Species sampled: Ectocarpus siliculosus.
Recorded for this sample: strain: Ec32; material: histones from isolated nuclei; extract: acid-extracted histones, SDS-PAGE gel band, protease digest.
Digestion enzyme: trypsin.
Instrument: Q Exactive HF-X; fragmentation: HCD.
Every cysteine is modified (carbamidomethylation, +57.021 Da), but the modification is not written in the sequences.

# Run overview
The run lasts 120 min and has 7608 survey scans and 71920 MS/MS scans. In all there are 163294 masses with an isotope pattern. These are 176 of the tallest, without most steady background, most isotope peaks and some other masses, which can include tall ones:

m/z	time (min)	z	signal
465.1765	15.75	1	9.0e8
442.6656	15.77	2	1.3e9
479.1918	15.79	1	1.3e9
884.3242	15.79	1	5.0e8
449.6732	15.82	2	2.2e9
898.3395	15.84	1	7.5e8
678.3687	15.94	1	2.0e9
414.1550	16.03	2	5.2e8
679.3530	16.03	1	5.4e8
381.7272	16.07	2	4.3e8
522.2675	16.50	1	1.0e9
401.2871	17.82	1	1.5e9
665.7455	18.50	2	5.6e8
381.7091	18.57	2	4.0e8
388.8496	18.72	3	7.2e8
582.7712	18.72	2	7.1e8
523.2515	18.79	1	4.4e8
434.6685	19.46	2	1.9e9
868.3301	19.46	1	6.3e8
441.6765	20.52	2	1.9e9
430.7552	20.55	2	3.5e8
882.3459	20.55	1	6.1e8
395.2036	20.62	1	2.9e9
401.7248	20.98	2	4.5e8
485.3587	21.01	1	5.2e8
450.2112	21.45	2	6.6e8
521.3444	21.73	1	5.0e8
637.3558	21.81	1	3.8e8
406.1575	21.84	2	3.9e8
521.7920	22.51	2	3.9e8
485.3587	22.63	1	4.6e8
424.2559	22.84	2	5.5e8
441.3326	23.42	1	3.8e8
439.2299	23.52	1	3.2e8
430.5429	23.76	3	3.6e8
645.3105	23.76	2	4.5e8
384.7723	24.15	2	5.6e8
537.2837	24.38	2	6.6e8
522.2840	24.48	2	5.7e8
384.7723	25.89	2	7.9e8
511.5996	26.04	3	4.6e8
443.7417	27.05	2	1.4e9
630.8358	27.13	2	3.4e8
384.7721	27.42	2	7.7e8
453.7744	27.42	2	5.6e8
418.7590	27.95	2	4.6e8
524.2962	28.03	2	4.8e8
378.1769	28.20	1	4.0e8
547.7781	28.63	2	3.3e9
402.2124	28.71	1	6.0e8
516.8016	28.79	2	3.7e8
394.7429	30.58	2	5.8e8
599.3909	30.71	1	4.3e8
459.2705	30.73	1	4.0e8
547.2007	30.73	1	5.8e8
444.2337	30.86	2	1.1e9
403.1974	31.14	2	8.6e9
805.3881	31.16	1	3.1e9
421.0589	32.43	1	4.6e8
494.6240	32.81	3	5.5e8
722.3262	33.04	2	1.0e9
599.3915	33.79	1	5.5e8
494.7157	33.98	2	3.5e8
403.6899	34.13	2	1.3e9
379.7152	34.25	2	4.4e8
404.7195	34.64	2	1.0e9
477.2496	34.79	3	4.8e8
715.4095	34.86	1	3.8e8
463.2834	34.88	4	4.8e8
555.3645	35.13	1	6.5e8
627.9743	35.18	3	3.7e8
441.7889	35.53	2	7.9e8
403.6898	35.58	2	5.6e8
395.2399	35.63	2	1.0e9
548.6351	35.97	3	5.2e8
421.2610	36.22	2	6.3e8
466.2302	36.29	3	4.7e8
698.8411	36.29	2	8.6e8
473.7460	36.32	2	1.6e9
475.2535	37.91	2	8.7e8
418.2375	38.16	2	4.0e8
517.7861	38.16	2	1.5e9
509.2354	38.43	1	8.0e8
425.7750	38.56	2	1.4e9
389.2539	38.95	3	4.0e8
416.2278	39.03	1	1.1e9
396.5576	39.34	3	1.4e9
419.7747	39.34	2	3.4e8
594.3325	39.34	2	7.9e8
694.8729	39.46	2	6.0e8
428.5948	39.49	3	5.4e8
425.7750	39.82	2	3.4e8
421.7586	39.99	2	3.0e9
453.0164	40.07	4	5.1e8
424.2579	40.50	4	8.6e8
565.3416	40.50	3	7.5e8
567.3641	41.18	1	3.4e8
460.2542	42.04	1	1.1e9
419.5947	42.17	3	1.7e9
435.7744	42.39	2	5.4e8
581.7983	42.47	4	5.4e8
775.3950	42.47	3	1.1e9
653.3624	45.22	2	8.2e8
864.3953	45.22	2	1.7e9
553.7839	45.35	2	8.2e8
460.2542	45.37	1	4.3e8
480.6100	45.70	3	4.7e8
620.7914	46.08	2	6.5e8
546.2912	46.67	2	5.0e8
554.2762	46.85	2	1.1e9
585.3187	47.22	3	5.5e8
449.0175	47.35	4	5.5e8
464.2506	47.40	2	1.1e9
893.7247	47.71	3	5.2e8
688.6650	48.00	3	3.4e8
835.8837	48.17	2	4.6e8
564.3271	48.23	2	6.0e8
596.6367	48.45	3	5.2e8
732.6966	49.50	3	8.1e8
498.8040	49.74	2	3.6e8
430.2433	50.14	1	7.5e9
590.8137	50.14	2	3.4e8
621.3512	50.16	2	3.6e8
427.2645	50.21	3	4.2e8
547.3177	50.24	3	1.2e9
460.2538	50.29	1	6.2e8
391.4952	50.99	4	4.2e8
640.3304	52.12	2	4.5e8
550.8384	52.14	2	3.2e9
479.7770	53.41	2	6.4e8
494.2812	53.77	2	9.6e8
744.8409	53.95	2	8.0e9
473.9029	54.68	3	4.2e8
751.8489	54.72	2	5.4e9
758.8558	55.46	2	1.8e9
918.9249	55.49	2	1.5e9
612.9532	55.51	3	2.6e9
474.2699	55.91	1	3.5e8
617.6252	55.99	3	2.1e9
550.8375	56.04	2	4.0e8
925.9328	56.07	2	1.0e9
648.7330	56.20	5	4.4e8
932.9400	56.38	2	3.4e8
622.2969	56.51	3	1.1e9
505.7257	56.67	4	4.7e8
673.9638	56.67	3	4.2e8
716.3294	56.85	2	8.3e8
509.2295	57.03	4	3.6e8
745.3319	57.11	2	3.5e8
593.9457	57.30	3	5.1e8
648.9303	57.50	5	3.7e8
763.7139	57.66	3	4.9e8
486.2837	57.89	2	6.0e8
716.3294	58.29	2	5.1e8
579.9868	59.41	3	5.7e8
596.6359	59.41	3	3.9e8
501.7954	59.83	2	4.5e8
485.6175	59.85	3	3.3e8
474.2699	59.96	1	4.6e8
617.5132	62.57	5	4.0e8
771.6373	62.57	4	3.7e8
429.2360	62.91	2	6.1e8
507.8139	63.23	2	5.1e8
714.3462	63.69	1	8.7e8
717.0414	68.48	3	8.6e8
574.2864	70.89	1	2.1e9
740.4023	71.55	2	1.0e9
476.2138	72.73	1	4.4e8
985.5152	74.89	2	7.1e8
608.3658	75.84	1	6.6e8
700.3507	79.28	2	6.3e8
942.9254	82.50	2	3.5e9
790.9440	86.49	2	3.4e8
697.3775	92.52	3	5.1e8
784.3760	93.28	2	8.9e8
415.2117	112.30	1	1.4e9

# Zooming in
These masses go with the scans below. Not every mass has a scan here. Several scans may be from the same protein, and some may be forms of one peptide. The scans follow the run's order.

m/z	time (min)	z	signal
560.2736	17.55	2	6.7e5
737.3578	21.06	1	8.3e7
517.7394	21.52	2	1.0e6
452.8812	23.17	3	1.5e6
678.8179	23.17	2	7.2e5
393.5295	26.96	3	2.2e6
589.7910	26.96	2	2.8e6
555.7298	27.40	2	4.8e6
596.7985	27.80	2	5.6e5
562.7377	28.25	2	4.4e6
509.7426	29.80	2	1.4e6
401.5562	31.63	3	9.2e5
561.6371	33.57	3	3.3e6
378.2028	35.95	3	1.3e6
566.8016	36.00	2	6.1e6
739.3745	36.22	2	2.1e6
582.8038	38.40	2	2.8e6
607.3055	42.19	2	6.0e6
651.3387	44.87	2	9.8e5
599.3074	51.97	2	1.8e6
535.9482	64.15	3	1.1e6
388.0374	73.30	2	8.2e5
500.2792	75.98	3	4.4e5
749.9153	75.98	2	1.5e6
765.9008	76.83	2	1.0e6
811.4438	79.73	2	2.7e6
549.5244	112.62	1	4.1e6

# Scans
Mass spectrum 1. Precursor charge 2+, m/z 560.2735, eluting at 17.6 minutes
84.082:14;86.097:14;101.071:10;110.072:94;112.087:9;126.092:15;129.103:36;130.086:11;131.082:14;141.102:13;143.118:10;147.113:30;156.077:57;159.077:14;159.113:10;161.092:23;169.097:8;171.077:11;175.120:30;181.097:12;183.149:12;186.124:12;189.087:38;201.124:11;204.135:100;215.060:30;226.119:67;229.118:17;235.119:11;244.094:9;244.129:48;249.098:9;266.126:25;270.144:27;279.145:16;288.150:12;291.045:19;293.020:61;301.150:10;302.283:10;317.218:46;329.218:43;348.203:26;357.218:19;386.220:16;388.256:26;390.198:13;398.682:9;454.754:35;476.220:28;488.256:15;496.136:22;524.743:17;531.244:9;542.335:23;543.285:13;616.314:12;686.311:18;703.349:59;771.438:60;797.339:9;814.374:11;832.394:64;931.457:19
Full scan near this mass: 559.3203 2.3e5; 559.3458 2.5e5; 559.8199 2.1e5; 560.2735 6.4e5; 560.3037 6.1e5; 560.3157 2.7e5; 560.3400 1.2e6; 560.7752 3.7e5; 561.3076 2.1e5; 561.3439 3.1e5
Ions assigned: y7 at 832.394; y6 at 703.349; b2 at 189.087; y1 at 175.120; b3-H2O at 270.144; a2 at 161.092; y8 at 931.457; y6-NH3 at 686.311; y4 at 488.256; y5 at 616.314; b2-H2O at 171.077; y7-H2O at 814.374; immonium Q at 101.071; immonium R-NH3 at 112.087
Sequence: TSVESQQNAR
Probability: 99%
Lower-ranked matches: none close

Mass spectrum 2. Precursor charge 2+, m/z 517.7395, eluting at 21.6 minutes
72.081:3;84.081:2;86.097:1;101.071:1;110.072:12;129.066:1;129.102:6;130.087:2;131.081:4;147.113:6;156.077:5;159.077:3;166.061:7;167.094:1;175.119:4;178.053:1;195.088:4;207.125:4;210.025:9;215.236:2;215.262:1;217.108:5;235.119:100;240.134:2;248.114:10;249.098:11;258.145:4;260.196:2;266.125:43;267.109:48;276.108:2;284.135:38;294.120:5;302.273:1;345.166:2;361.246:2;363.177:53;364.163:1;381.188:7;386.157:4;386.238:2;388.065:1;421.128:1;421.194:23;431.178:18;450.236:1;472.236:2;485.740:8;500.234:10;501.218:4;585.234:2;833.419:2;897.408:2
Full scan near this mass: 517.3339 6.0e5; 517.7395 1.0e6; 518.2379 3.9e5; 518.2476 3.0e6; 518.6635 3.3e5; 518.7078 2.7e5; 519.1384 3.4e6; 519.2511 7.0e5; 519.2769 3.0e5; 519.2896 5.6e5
Ions assigned: immonium H at 110.072; parent-CH4SO++ at 485.740; y1-H2O at 129.102; y1 at 147.113; y4-NH3++ at 217.108; b2 at 195.088; immonium V at 72.081; y1-NH3 at 130.087; b5 at 585.234; y8 at 897.408; y4-CH4SO at 386.238; immonium K-NH3 at 84.081; y4 at 450.236; immonium Q at 101.071; a2 at 167.094
Sequence: HGFQDM(ox)GVK
Probability: 90%
Lower-ranked matches: none close

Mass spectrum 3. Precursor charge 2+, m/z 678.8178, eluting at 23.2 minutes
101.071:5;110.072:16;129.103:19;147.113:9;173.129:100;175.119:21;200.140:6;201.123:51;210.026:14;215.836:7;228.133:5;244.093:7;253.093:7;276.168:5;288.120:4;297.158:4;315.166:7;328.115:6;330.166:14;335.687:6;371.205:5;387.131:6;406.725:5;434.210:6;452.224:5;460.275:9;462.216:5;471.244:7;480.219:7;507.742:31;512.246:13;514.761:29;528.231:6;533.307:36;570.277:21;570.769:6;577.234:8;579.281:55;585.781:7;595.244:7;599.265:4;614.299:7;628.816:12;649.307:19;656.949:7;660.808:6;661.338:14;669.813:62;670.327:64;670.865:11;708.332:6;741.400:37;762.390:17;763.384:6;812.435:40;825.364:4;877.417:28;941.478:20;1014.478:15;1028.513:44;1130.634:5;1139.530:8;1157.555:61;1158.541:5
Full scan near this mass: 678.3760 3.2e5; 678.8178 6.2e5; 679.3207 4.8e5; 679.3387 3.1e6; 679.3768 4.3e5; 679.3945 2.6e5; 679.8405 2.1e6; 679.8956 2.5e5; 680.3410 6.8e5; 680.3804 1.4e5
Ions assigned: parent-H2O++ at 669.813; y8++ at 507.742; y7 at 877.417; y1 at 175.119; y5 at 649.307; y6 at 762.390; immonium H at 110.072; y8 at 1014.478; y4 at 512.246; b6-H2O at 577.234; b5 at 480.219; y11++ at 614.299; b3 at 244.093; b6 at 595.244; y10++ at 585.781; b7 at 708.332; a5 at 452.224
Sequence: EGGVHDLHSYSR
Probability: 99%
Lower-ranked matches: none close
Likely also present: TVESEAAHGTVTR (2+, m/z 679.34): b2 at 201.123; y2 at 276.168; b3 at 330.166; y5 at 533.307; y7 at 741.400; y8 at 812.435; y9 at 941.478; y10 at 1028.513; y11 at 1157.555

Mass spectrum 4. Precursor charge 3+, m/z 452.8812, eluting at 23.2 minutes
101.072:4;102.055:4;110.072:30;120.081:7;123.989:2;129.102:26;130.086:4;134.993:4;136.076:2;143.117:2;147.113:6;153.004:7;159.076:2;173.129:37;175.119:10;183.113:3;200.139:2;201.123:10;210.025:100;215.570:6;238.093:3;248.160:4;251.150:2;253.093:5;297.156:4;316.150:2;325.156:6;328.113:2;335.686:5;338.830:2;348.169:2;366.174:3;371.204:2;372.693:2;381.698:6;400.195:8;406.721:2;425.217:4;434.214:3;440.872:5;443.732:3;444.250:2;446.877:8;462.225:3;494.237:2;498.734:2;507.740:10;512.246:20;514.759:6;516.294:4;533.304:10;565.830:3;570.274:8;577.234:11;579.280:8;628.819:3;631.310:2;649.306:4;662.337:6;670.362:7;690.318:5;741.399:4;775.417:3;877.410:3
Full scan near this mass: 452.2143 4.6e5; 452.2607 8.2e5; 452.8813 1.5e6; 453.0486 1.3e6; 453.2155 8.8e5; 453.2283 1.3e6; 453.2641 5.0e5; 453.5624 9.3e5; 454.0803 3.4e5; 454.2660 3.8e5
The same neutral mass as scan 3, at another charge and at about the same time. Recurring here: that scan's y1, y4, y5, y7 and y8++.
Ions assigned: immonium H at 110.072; y4 at 512.246; b6-H2O at 577.234; y8++ at 507.740; y1 at 175.119; parent-H2O+++ at 446.877; y5++ at 325.156; y6++ at 381.698; b7-H2O at 690.318; y3 at 425.217; y5 at 649.306; a1 at 102.055; y7 at 877.410; HDL internal at 366.174; y6-H2O++ at 372.693; y8-H2O++ at 498.734; y4-H2O at 494.237; y5-H2O++ at 316.150; immonium Y at 136.076; a2 at 159.076
Sequence: EGGVHDLHSYSR
Probability: 99%
Lower-ranked matches: none close

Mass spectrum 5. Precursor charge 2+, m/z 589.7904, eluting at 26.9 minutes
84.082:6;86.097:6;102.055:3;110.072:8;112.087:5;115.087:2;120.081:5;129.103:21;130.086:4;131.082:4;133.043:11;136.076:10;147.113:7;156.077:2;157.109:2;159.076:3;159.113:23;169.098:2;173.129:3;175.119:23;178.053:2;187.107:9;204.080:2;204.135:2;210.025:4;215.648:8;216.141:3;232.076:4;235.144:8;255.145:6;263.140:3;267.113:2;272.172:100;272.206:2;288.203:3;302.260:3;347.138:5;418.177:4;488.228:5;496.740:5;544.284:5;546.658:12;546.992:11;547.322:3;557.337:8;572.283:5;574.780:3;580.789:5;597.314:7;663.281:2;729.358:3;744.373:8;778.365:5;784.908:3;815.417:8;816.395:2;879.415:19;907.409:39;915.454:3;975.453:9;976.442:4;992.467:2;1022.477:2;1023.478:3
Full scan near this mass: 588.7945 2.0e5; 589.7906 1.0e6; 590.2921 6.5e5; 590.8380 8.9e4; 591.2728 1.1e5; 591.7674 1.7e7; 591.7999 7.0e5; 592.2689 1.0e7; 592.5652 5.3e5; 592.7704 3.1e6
Ions assigned: y2 at 272.172; b8 at 907.409; y1 at 175.119; a2 at 159.113; a8 at 879.415; immonium C(cam) at 133.043; b2 at 187.107; y8-NH3 at 975.453; y6-NH3 at 744.373; y7-NH3 at 815.417; y5-NH3 at 597.314; y2-NH3 at 255.145; parent-H2O++ at 580.789; b3 at 347.138; immonium F at 120.081; y8-NH3++ at 488.228; y8++ at 496.740; immonium R-NH3 at 112.087; b7 at 778.365; b4 at 418.177; CA internal at 232.076; immonium E at 102.055; y1-H2O at 157.109; CA-CO internal at 204.080; y8 at 992.467; b2-H2O at 169.098
Sequence: SVCAFGREPR
Probability: 99%
Lower-ranked matches: none close

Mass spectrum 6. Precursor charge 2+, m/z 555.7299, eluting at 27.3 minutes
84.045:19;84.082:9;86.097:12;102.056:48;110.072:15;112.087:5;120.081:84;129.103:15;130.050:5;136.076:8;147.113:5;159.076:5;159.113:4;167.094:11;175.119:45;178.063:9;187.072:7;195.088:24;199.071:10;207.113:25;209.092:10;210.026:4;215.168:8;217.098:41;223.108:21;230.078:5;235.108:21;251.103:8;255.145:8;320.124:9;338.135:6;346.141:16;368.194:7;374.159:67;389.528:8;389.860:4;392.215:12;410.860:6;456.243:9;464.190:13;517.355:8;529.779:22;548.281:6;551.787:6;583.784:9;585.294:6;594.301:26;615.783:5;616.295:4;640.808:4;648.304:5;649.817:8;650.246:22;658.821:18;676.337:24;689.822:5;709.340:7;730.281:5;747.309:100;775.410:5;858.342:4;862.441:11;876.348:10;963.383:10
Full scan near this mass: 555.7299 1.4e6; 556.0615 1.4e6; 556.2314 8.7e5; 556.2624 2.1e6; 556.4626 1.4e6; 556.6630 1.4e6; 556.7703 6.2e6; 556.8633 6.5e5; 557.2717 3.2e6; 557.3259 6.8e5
Ions assigned: y6 at 747.309; immonium F at 120.081; y6++ at 374.159; immonium E at 102.056; y1 at 175.119; b2-H2O at 217.098; a2 at 207.113; b2 at 235.108; immonium E-H2O at 84.045; b3-H2O at 346.141; y3 at 464.190; y8 at 963.383; y7 at 876.348; GE internal at 187.072; y6-NH3 at 730.281; immonium R-NH3 at 112.087; GE-CO internal at 159.076; y7-H2O at 858.342
Sequence: FSEPGECER
Probability: 99%
Lower-ranked matches: none close

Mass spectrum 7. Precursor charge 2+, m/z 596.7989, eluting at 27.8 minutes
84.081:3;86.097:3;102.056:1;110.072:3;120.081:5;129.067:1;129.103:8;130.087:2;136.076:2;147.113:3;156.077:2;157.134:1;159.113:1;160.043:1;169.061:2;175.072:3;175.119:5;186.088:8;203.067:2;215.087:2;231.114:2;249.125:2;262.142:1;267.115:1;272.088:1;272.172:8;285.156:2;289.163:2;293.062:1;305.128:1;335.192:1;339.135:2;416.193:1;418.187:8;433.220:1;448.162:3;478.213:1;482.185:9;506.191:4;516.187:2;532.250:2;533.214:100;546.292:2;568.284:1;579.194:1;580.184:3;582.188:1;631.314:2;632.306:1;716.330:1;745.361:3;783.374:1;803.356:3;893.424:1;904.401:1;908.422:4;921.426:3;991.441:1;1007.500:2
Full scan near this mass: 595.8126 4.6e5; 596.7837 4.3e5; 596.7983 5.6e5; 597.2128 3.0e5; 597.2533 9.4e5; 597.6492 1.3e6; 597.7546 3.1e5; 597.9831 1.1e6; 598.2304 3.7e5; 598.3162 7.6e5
Ions assigned: none
Sequence: unidentified

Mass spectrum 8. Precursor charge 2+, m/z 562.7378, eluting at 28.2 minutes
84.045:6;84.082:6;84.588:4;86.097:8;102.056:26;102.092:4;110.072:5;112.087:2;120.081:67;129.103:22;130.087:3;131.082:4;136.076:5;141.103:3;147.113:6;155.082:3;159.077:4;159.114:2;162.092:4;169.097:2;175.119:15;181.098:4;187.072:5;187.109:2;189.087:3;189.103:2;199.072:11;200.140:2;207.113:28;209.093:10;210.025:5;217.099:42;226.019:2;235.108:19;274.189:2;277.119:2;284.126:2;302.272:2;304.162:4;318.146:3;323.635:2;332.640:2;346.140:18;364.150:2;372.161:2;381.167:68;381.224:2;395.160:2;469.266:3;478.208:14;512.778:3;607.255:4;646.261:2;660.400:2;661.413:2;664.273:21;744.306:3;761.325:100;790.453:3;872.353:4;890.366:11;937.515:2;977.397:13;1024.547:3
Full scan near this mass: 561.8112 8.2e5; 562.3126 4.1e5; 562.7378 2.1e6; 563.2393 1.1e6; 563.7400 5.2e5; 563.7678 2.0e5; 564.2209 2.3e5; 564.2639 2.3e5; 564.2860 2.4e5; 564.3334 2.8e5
Ions assigned: y6 at 761.325; y6++ at 381.167; immonium F at 120.081; b2-H2O at 217.099; a2 at 207.113; immonium E at 102.056; y5 at 664.273; b2 at 235.108; b3-H2O at 346.140; y3 at 478.208; y8 at 977.397; y7 at 890.366; immonium E-H2O at 84.045; GE internal at 187.072; y7-H2O at 872.353; GE-CO internal at 159.077; y4 at 607.255; PG internal at 155.082; y6-NH3 at 744.306; EPG internal at 284.126; y5-H2O++ at 323.635; y5-H2O at 646.261; y6-H2O++ at 372.161; y5++ at 332.640; b3 at 364.150
Sequence: FSEPGECER(me)
Probability: 50%
Lower-ranked matches: FSEPGECE(me)R, probability 40%; FSEPGE(me)CER, probability 5%

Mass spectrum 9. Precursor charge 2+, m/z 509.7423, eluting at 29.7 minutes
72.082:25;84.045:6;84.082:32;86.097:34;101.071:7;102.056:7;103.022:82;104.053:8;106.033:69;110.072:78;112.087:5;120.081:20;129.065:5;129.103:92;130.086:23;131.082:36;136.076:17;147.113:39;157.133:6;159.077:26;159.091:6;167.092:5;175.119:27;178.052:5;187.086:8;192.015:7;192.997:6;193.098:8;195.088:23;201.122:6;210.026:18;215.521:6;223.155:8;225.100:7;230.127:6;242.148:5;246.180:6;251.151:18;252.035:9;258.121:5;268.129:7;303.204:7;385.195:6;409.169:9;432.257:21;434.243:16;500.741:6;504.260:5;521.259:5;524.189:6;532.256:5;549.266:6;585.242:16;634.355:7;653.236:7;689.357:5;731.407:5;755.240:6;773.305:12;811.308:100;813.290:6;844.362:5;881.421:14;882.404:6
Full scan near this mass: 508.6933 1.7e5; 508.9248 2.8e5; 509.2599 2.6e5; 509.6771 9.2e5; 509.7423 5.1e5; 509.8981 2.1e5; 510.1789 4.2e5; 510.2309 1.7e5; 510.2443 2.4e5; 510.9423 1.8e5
Relative to scan 2, this peptide measures about 15.99 Da lighter. Shared peaks include scan 2's b2, b5 and y1. Moved by the same mass: that scan's y4 to 434.243, y8 to 881.421.
Ions assigned: y1-H2O at 129.103; immonium H at 110.072; y1 at 147.113; immonium K-NH3 at 84.082; immonium V at 72.082; y1-NH3 at 130.086; b2 at 195.088; immonium F at 120.081; b5 at 585.242; y4 at 434.243; y8 at 881.421; b7 at 773.305; immonium M at 104.053; y3 at 303.204; immonium Q at 101.071; parent-H2O++ at 500.741; y2 at 246.180; y5 at 549.266; immonium Q-NH3 at 84.045; a2 at 167.092
Sequence: HGFQDMGVK
Probability: 99%
Lower-ranked matches: none close

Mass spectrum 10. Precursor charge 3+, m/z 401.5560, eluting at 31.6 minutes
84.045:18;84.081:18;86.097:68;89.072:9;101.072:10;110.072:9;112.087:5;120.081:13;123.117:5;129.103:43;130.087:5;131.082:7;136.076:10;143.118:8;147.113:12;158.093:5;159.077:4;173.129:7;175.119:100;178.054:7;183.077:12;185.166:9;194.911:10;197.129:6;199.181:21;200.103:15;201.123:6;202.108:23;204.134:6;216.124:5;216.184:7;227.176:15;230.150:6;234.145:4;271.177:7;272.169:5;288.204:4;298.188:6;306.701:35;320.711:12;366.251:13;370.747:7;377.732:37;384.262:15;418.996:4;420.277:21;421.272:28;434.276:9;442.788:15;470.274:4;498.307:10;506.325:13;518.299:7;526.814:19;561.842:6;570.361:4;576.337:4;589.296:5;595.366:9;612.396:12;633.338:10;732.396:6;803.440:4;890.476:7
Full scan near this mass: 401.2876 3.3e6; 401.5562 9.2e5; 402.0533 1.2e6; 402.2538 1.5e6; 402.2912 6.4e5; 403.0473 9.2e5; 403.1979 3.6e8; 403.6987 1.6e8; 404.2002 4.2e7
Ions assigned: immonium L/I at 86.097; y1-H2O at 129.103; immonium K-NH3 at 84.081; immonium Q-NH3 at 84.045; b2 at 200.103; y1 at 147.113; b2-NH3 at 183.077; immonium Q at 101.072; immonium Y at 136.076; y5 at 633.338; immonium H at 110.072; y8 at 890.476; y1-NH3 at 130.087; y2 at 234.145; y7 at 803.440; y4 at 470.274
Sequence: AQISAVYHVSK
Probability: 99%
Lower-ranked matches: none close

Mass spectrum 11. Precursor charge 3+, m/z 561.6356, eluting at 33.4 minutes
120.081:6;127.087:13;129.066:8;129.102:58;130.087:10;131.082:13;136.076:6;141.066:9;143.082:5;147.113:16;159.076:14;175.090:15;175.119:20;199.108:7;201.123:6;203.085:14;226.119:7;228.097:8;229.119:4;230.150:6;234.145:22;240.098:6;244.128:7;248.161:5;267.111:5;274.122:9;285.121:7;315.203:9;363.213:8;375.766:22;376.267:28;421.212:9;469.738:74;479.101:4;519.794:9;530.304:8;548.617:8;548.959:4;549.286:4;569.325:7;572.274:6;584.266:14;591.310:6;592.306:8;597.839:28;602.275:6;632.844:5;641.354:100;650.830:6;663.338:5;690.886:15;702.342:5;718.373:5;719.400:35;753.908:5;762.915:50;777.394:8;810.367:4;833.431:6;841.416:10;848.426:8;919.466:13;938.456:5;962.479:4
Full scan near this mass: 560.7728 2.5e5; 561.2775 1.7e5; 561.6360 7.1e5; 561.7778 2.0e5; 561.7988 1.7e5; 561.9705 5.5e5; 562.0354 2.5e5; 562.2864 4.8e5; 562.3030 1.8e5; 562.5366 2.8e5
Ions assigned: y12++ at 641.354; y15++ at 762.915; y14++ at 719.400; y11++ at 597.839; y1 at 175.119; y13++ at 690.886; b2 at 159.076; a2 at 131.082; b2-H2O at 141.066; y9++ at 519.794; y6++ at 363.213; b3-H2O at 228.097; b4-H2O at 285.121; SGV internal at 244.128; SGV-H2O internal at 226.119; y12-NH3++ at 632.844; y15-H2O++ at 753.908; b12-NH3++ at 549.286
Sequence: GTSGVSGVVVDRGSLHR
Probability: 99%
Lower-ranked matches: none close
Likely also present: EQTKDPEKEVVEIENKDSK (4+, m/z 562.04): y1 at 147.113; y2 at 234.145; y5 at 591.310; b5 at 602.275; y7 at 833.431; y8 at 962.479

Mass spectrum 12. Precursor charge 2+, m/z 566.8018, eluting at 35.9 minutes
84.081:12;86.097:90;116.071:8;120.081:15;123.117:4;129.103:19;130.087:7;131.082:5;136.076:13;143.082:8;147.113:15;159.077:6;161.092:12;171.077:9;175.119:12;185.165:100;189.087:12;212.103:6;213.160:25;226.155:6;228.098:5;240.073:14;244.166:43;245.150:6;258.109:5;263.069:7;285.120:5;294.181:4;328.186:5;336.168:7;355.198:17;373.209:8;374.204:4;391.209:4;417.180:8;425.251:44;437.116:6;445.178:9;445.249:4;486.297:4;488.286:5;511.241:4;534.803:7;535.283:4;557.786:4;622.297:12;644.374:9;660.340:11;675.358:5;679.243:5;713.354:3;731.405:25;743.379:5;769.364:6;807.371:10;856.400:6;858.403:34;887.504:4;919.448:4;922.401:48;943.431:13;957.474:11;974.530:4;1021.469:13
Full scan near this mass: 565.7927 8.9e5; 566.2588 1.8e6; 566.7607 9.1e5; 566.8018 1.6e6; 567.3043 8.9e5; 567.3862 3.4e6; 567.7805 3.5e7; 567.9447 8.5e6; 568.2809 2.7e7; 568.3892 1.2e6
Ions assigned: y7 at 731.405; y1 at 175.119; y6 at 644.374; b2 at 159.077; a2 at 131.082; y4 at 488.286; b3-H2O at 228.098; b4-H2O at 285.120; y10 at 974.530; y9 at 887.504
Sequence: GTSGVSGVVVDR
Probability: 90%
Lower-ranked matches: none close
Likely also present: STSSFSCLSR (2+, m/z 566.26): b2 at 189.087; y5 at 622.297; y6 at 769.364; y7 at 856.400; y8 at 943.431

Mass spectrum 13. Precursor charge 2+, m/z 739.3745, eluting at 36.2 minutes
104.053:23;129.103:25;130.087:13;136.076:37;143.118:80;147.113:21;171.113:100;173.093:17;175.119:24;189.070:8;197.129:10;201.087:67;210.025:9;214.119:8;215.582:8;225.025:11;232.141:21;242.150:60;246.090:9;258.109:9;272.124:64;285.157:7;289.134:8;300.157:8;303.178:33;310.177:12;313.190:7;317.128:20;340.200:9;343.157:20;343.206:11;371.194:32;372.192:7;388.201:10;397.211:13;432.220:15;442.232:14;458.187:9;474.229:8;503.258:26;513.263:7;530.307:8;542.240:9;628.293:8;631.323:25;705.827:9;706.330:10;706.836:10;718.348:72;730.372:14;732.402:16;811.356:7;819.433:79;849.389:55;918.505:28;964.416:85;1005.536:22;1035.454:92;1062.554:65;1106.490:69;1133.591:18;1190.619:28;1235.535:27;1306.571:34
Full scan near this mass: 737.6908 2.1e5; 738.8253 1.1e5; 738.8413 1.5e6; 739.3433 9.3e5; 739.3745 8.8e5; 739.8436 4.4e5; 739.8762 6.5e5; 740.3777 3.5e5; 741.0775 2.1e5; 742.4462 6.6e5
Ions assigned: y7 at 819.433; y10 at 1062.554; y8 at 918.505; y12 at 1190.619; a2 at 129.103; y1 at 175.119; immonium M at 104.053; y9 at 1005.536; GMGA internal at 317.128; y11 at 1133.591; y6 at 732.402; parent-H2O++ at 730.372; b7-H2O at 542.240; GMG internal at 246.090; y4 at 530.307
Sequence: VGMGAGSVSTTQQVR
Probability: 99%
Lower-ranked matches: none close

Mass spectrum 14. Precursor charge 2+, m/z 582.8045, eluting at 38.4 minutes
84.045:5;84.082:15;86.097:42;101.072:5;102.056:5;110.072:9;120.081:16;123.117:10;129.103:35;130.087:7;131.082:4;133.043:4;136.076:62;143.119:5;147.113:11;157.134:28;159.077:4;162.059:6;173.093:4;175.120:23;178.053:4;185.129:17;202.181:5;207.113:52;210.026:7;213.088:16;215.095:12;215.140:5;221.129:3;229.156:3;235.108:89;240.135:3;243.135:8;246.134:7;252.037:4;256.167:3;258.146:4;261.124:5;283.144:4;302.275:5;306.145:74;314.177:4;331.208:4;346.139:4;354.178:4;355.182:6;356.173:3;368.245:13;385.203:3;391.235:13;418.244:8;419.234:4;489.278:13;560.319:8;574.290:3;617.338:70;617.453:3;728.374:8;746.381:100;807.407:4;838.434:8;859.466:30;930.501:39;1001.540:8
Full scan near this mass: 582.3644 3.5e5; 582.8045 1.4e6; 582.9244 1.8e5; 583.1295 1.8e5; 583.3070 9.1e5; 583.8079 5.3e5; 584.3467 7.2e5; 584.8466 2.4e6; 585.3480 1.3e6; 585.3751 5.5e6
Ions assigned: y8 at 746.381; b2 at 235.108; b3 at 306.145; y7 at 617.338; immonium Y at 136.076; a2 at 207.113; immonium L/I at 86.097; y10 at 930.501; y9 at 859.466; AI-CO internal at 157.134; y1 at 175.120; AI internal at 185.129; y5 at 489.278; a4 at 391.235; y6 at 560.319; y4 at 418.244; y8-H2O at 728.374; IE internal at 243.135; y11 at 1001.540; IE-CO internal at 215.140; immonium E at 102.056; immonium E-H2O at 84.045; AS-CO internal at 131.082; y3 at 331.208; AS internal at 159.077; b4 at 419.234; parent-NH3++ at 574.290; AAI internal at 256.167
Sequence: YAAIEGAASGVR
Probability: 99%
Lower-ranked matches: none close

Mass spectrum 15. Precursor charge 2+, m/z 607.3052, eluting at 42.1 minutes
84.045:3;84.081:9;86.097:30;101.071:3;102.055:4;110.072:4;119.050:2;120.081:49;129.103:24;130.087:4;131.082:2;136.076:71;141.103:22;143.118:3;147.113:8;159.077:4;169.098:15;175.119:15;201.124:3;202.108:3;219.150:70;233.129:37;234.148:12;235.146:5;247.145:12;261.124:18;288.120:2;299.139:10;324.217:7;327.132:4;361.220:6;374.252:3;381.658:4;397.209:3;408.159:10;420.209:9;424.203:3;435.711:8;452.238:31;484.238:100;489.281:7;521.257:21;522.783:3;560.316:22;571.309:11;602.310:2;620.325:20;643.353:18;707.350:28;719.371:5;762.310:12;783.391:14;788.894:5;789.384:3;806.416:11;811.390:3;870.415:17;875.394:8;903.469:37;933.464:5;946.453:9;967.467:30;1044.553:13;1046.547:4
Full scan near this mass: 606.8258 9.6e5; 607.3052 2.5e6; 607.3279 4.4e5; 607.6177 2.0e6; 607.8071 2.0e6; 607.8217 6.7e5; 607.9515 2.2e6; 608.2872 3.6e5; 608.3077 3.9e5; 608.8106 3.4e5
Ions assigned: y8++ at 484.238; immonium Y at 136.076; a2 at 219.150; immonium F at 120.081; PY-CO internal at 233.129; y8-CH4SO at 903.469; y8-CH4SO++ at 452.238; y8 at 967.467; y6 at 707.350; y5 at 560.316; y6-CH4SO at 643.353; PY internal at 261.124; y7 at 870.415; y1 at 175.119; b2 at 247.145; y7-CH4SO at 806.416; PYM(ox) internal at 408.159; y7++ at 435.711; y4 at 489.281; y3 at 361.220; immonium Q at 101.071; immonium Q-NH3 at 84.045
Sequence: FVPYM(ox)AQSVR
Probability: 99%
Lower-ranked matches: none close
Likely also present: M(ox)DDKQAGIYYVTGESK (3+, m/z 607.62): y1 at 147.113; y4 at 420.209; y5 at 521.257; y6 at 620.325; b7 at 762.310; y7 at 783.391; b8 at 875.394; y8 at 946.453

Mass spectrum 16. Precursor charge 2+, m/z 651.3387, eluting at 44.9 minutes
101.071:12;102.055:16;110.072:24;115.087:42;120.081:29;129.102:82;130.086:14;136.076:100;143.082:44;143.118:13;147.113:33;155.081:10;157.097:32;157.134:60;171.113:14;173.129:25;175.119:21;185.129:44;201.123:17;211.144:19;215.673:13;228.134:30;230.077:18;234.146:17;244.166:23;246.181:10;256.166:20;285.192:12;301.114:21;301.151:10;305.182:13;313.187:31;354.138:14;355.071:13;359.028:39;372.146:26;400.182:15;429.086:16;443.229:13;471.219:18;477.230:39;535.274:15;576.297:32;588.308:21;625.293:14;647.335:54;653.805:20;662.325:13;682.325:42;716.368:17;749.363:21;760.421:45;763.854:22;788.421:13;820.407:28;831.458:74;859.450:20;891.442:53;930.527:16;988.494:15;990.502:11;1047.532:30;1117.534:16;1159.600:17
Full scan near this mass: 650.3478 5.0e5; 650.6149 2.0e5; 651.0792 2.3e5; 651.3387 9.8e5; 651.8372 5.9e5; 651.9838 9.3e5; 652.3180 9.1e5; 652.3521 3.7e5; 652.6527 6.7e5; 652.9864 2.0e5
Ions assigned: y1-H2O at 129.102; y9 at 831.458; y7 at 647.335; y8 at 760.421; b2 at 143.082; a2 at 115.087; y5 at 477.230; y1 at 147.113; y6 at 576.297; AVG internal at 228.134; AGGD internal at 301.114; ALA internal at 256.166; GGD internal at 230.077; b6 at 471.219; y2 at 234.146; y13 at 1159.600; y10 at 930.527; y1-NH3 at 130.086; b5-H2O at 354.138; y3 at 305.182
Sequence: AAGGDVALAVGDASK
Probability: 99%
Lower-ranked matches: none close

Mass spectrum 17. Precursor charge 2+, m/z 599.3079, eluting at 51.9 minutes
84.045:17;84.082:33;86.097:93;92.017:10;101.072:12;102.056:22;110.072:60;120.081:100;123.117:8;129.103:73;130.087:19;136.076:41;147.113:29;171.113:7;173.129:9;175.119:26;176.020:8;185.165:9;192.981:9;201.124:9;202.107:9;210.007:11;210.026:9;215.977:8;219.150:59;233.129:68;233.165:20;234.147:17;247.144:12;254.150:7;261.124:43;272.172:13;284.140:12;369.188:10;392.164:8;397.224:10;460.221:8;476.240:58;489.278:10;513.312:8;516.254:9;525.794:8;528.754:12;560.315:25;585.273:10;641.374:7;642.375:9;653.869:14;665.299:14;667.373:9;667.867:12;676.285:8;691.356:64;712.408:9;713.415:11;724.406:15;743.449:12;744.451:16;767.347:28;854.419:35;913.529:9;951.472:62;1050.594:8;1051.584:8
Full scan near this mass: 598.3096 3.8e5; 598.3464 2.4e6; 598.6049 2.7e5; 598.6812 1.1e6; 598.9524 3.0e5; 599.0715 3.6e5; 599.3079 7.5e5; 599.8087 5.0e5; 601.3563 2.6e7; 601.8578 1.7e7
Compared with scan 15, the neutral mass is about 15.99 Da lighter. The peaks in common include that scan's b2, y1, y4 and y5. Moved by the same mass, divided by the ion's charge: scan 15's y6 to 691.356, y7 to 854.419, y8 to 951.472, y8++ to 476.240.
Ions assigned: immonium F at 120.081; y6 at 691.356; y8 at 951.472; a2 at 219.150; y8++ at 476.240; immonium Y at 136.076; y7 at 854.419; y1 at 175.119; y5 at 560.315; immonium Q-NH3 at 84.045; immonium Q at 101.072; b2 at 247.144; y4 at 489.278; PYM internal at 392.164
Sequence: FVPYMAQSVR
Probability: 99%
Lower-ranked matches: none close
Likely also present: RLTAAQAVTHPWLLSK (3+, m/z 598.01): y1 at 147.113; y2 at 234.147; b5 at 513.312; b6 at 641.374; b7 at 712.408; y6 at 743.449

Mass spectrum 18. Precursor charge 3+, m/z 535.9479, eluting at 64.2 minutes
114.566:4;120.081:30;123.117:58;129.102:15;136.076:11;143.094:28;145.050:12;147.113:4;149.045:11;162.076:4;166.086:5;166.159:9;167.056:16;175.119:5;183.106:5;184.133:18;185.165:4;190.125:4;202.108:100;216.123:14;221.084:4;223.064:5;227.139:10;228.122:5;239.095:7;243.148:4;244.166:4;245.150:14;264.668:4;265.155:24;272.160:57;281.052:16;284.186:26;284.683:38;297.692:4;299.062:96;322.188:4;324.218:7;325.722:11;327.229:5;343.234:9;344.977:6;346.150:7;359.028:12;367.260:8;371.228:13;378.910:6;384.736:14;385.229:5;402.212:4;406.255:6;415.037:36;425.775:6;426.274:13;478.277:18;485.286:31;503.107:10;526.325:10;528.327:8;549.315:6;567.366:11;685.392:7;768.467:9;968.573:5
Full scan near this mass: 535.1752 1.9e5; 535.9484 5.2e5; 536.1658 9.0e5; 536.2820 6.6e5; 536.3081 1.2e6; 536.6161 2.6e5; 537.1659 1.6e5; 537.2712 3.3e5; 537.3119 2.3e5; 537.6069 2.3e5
Ions assigned: immonium F at 120.081; y4 at 478.277; y5 at 549.315; y1 at 175.119; y2 at 322.188
Sequence: FGGLHVAFNNAGVFR
Probability: 90%
Lower-ranked matches: none close

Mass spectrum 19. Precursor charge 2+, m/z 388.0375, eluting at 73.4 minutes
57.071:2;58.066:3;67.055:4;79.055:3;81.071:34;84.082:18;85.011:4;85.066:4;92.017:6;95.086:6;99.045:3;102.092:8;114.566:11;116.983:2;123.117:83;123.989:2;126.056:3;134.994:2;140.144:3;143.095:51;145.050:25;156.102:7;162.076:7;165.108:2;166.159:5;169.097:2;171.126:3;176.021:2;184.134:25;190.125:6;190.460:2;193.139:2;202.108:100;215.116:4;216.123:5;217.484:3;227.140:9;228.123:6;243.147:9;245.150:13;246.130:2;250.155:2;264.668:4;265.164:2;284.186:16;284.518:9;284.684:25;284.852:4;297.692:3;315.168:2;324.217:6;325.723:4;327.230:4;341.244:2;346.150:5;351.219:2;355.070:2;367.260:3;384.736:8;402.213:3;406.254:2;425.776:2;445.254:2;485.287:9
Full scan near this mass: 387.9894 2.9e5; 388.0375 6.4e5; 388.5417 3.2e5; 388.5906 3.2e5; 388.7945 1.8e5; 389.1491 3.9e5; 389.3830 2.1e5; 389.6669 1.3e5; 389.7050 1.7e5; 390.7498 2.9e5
Ions assigned: none
Sequence: unassigned

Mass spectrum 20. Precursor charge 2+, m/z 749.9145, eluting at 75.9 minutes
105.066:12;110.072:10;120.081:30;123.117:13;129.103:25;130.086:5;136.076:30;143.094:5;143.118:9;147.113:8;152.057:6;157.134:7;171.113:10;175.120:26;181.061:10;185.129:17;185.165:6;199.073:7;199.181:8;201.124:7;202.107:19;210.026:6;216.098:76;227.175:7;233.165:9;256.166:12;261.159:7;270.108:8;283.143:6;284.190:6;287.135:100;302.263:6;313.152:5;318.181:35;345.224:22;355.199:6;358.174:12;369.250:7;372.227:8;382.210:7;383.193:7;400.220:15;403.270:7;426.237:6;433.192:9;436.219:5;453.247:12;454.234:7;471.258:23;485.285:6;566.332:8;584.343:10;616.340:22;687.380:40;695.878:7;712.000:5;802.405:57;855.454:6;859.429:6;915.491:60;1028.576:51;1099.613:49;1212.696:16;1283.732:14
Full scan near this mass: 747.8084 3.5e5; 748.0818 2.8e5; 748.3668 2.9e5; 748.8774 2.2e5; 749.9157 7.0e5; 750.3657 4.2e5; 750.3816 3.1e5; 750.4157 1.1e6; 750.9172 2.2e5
Ions assigned: b3 at 287.135; b2 at 216.098; y9 at 915.491; y8 at 802.405; y10 at 1028.576; y11 at 1099.613; y7 at 687.380; y1 at 175.120; b5 at 471.258; y3 at 345.224; y6 at 616.340; AL internal at 185.129; y12 at 1212.696; b4 at 400.220; y13 at 1283.732; b5-H2O at 453.247; ALA internal at 256.166; b6 at 584.343; AV internal at 171.113; AV-CO internal at 143.118; LL-CO internal at 199.181; a4 at 372.227; b6-H2O at 566.332; b3-NH3 at 270.108; b2-NH3 at 199.073; AL-CO internal at 157.134; ALAL internal at 369.250; b4-NH3 at 383.193; b4-H2O at 382.210; b5-NH3 at 454.234; LL internal at 227.175
Sequence: SQALALLDAGVDAVR
Probability: 99%
Lower-ranked matches: none close

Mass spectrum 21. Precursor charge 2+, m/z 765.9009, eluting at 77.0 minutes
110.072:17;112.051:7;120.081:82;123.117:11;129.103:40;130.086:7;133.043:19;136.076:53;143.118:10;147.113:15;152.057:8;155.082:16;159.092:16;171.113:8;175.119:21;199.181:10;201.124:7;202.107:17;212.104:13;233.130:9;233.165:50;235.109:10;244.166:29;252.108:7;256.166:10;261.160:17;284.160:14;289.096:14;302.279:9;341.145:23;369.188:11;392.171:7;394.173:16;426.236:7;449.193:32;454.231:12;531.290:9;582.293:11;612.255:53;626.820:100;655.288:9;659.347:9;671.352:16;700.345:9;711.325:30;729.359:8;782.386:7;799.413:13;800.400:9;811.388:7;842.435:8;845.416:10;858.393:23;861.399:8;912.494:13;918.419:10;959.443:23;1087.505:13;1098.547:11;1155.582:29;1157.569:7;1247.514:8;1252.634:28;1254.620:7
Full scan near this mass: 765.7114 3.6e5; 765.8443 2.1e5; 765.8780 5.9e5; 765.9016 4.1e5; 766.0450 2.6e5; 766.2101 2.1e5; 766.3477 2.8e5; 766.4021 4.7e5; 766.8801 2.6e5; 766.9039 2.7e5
Ions assigned: none
Sequence: unknown

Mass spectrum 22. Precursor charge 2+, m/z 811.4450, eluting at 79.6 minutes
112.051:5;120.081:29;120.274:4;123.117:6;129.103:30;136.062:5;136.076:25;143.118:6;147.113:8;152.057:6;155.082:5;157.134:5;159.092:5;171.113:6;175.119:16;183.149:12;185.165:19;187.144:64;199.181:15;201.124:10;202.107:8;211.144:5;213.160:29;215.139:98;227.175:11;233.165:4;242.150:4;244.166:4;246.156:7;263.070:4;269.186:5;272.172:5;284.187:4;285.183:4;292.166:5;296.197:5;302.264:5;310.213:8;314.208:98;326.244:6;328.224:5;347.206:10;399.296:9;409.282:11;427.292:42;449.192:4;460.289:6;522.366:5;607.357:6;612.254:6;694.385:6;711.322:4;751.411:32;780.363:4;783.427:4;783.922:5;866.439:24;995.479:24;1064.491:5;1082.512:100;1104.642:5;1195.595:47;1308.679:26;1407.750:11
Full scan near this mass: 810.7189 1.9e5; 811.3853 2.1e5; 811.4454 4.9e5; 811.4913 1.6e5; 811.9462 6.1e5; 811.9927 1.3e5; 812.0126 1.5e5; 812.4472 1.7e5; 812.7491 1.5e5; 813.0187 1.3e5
Ions assigned: y10 at 1082.512; b2 at 215.139; b3 at 314.208; a2 at 187.144; y11 at 1195.595; b4 at 427.292; y7 at 751.411; immonium F at 120.081; IV internal at 213.160; y12 at 1308.679; y8 at 866.439; y9 at 995.479; IV-CO internal at 185.165; y1 at 175.119; LI-CO internal at 199.181; b4-H2O at 409.282; LI internal at 227.175; y13 at 1407.750; IS internal at 201.124; y3 at 347.206; a4 at 399.296; y2 at 246.156; y5 at 607.357; IVL internal at 326.244; y6 at 694.385; y4 at 460.289; b5-H2O at 522.366; b3-H2O at 296.197
Sequence: TIVLISEDGSFLTAR
Probability: 99%
Lower-ranked matches: none close

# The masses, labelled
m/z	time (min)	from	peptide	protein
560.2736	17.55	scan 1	TSVESQQNAR	CBS domain-containing protein (D8LQV3)
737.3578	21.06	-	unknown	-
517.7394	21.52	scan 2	HGFQDM(ox)GVK	CBS domain-containing protein (D8LQV3)
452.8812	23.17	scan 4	EGGVHDLHSYSR	CBS domain-containing protein (D8LQV3)
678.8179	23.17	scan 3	EGGVHDLHSYSR	CBS domain-containing protein (D8LQV3)
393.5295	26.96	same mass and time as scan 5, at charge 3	SVCAFGREPR	Uncharacterized protein (D8LQB5)
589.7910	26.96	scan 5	SVCAFGREPR	Uncharacterized protein (D8LQB5)
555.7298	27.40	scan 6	FSEPGECER	Uncharacterized protein (D8LQB5)
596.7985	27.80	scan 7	unknown	-
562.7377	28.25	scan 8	FSEPGECER(me) (site uncertain)	Uncharacterized protein (D8LQB5)
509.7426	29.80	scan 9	HGFQDMGVK	CBS domain-containing protein (D8LQV3)
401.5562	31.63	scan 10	AQISAVYHVSK	CBS domain-containing protein (D8LQV3)
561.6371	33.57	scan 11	GTSGVSGVVVDRGSLHR	CBS domain-containing protein (D8LQV3)
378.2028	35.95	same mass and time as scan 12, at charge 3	GTSGVSGVVVDR	CBS domain-containing protein (D8LQV3)
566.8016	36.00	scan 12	GTSGVSGVVVDR	CBS domain-containing protein (D8LQV3)
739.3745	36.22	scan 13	VGMGAGSVSTTQQVR	CBS domain-containing protein (D8LQV3)
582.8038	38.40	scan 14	YAAIEGAASGVR	Short-chain dehydrogenase/reductase SDR (D8LQS3)
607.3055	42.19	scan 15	FVPYM(ox)AQSVR	CBS domain-containing protein (D8LQV3)
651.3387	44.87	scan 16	AAGGDVALAVGDASK	Short-chain dehydrogenase/reductase SDR (D8LQS3)
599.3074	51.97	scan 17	FVPYMAQSVR	CBS domain-containing protein (D8LQV3)
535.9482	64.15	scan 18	FGGLHVAFNNAGVFR	Short-chain dehydrogenase/reductase SDR (D8LQS3)
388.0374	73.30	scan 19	unknown	-
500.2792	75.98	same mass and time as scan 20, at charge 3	SQALALLDAGVDAVR	CBS domain-containing protein (D8LQV3)
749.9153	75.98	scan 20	SQALALLDAGVDAVR	CBS domain-containing protein (D8LQV3)
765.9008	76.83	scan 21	unknown	-
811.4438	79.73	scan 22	TIVLISEDGSFLTAR	Uncharacterized protein (D8LQB5)
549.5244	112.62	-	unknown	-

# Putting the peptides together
- Scans 1, 2, 3, 4, 9, 10, 11, 12, 13, 15, 17 and 20: 9 peptides of CBS domain-containing protein (Esi_0060_0117, D8LQV3). These scans cover residues 311-340, 359-369, 432-441, 452-487 and 513-524 of its 528 residues.
- Scans 5, 6, 8 and 22: 3 peptides of Uncharacterized protein (Esi_0059_0139, D8LQB5). These scans cover residues 34-67 of its 293 residues.
- Scans 14, 16 and 18: 3 peptides of Short-chain dehydrogenase/reductase SDR (Esi_0060_0069, D8LQS3). These scans cover residues 51-65, 80-94 and 174-185 of its 256 residues.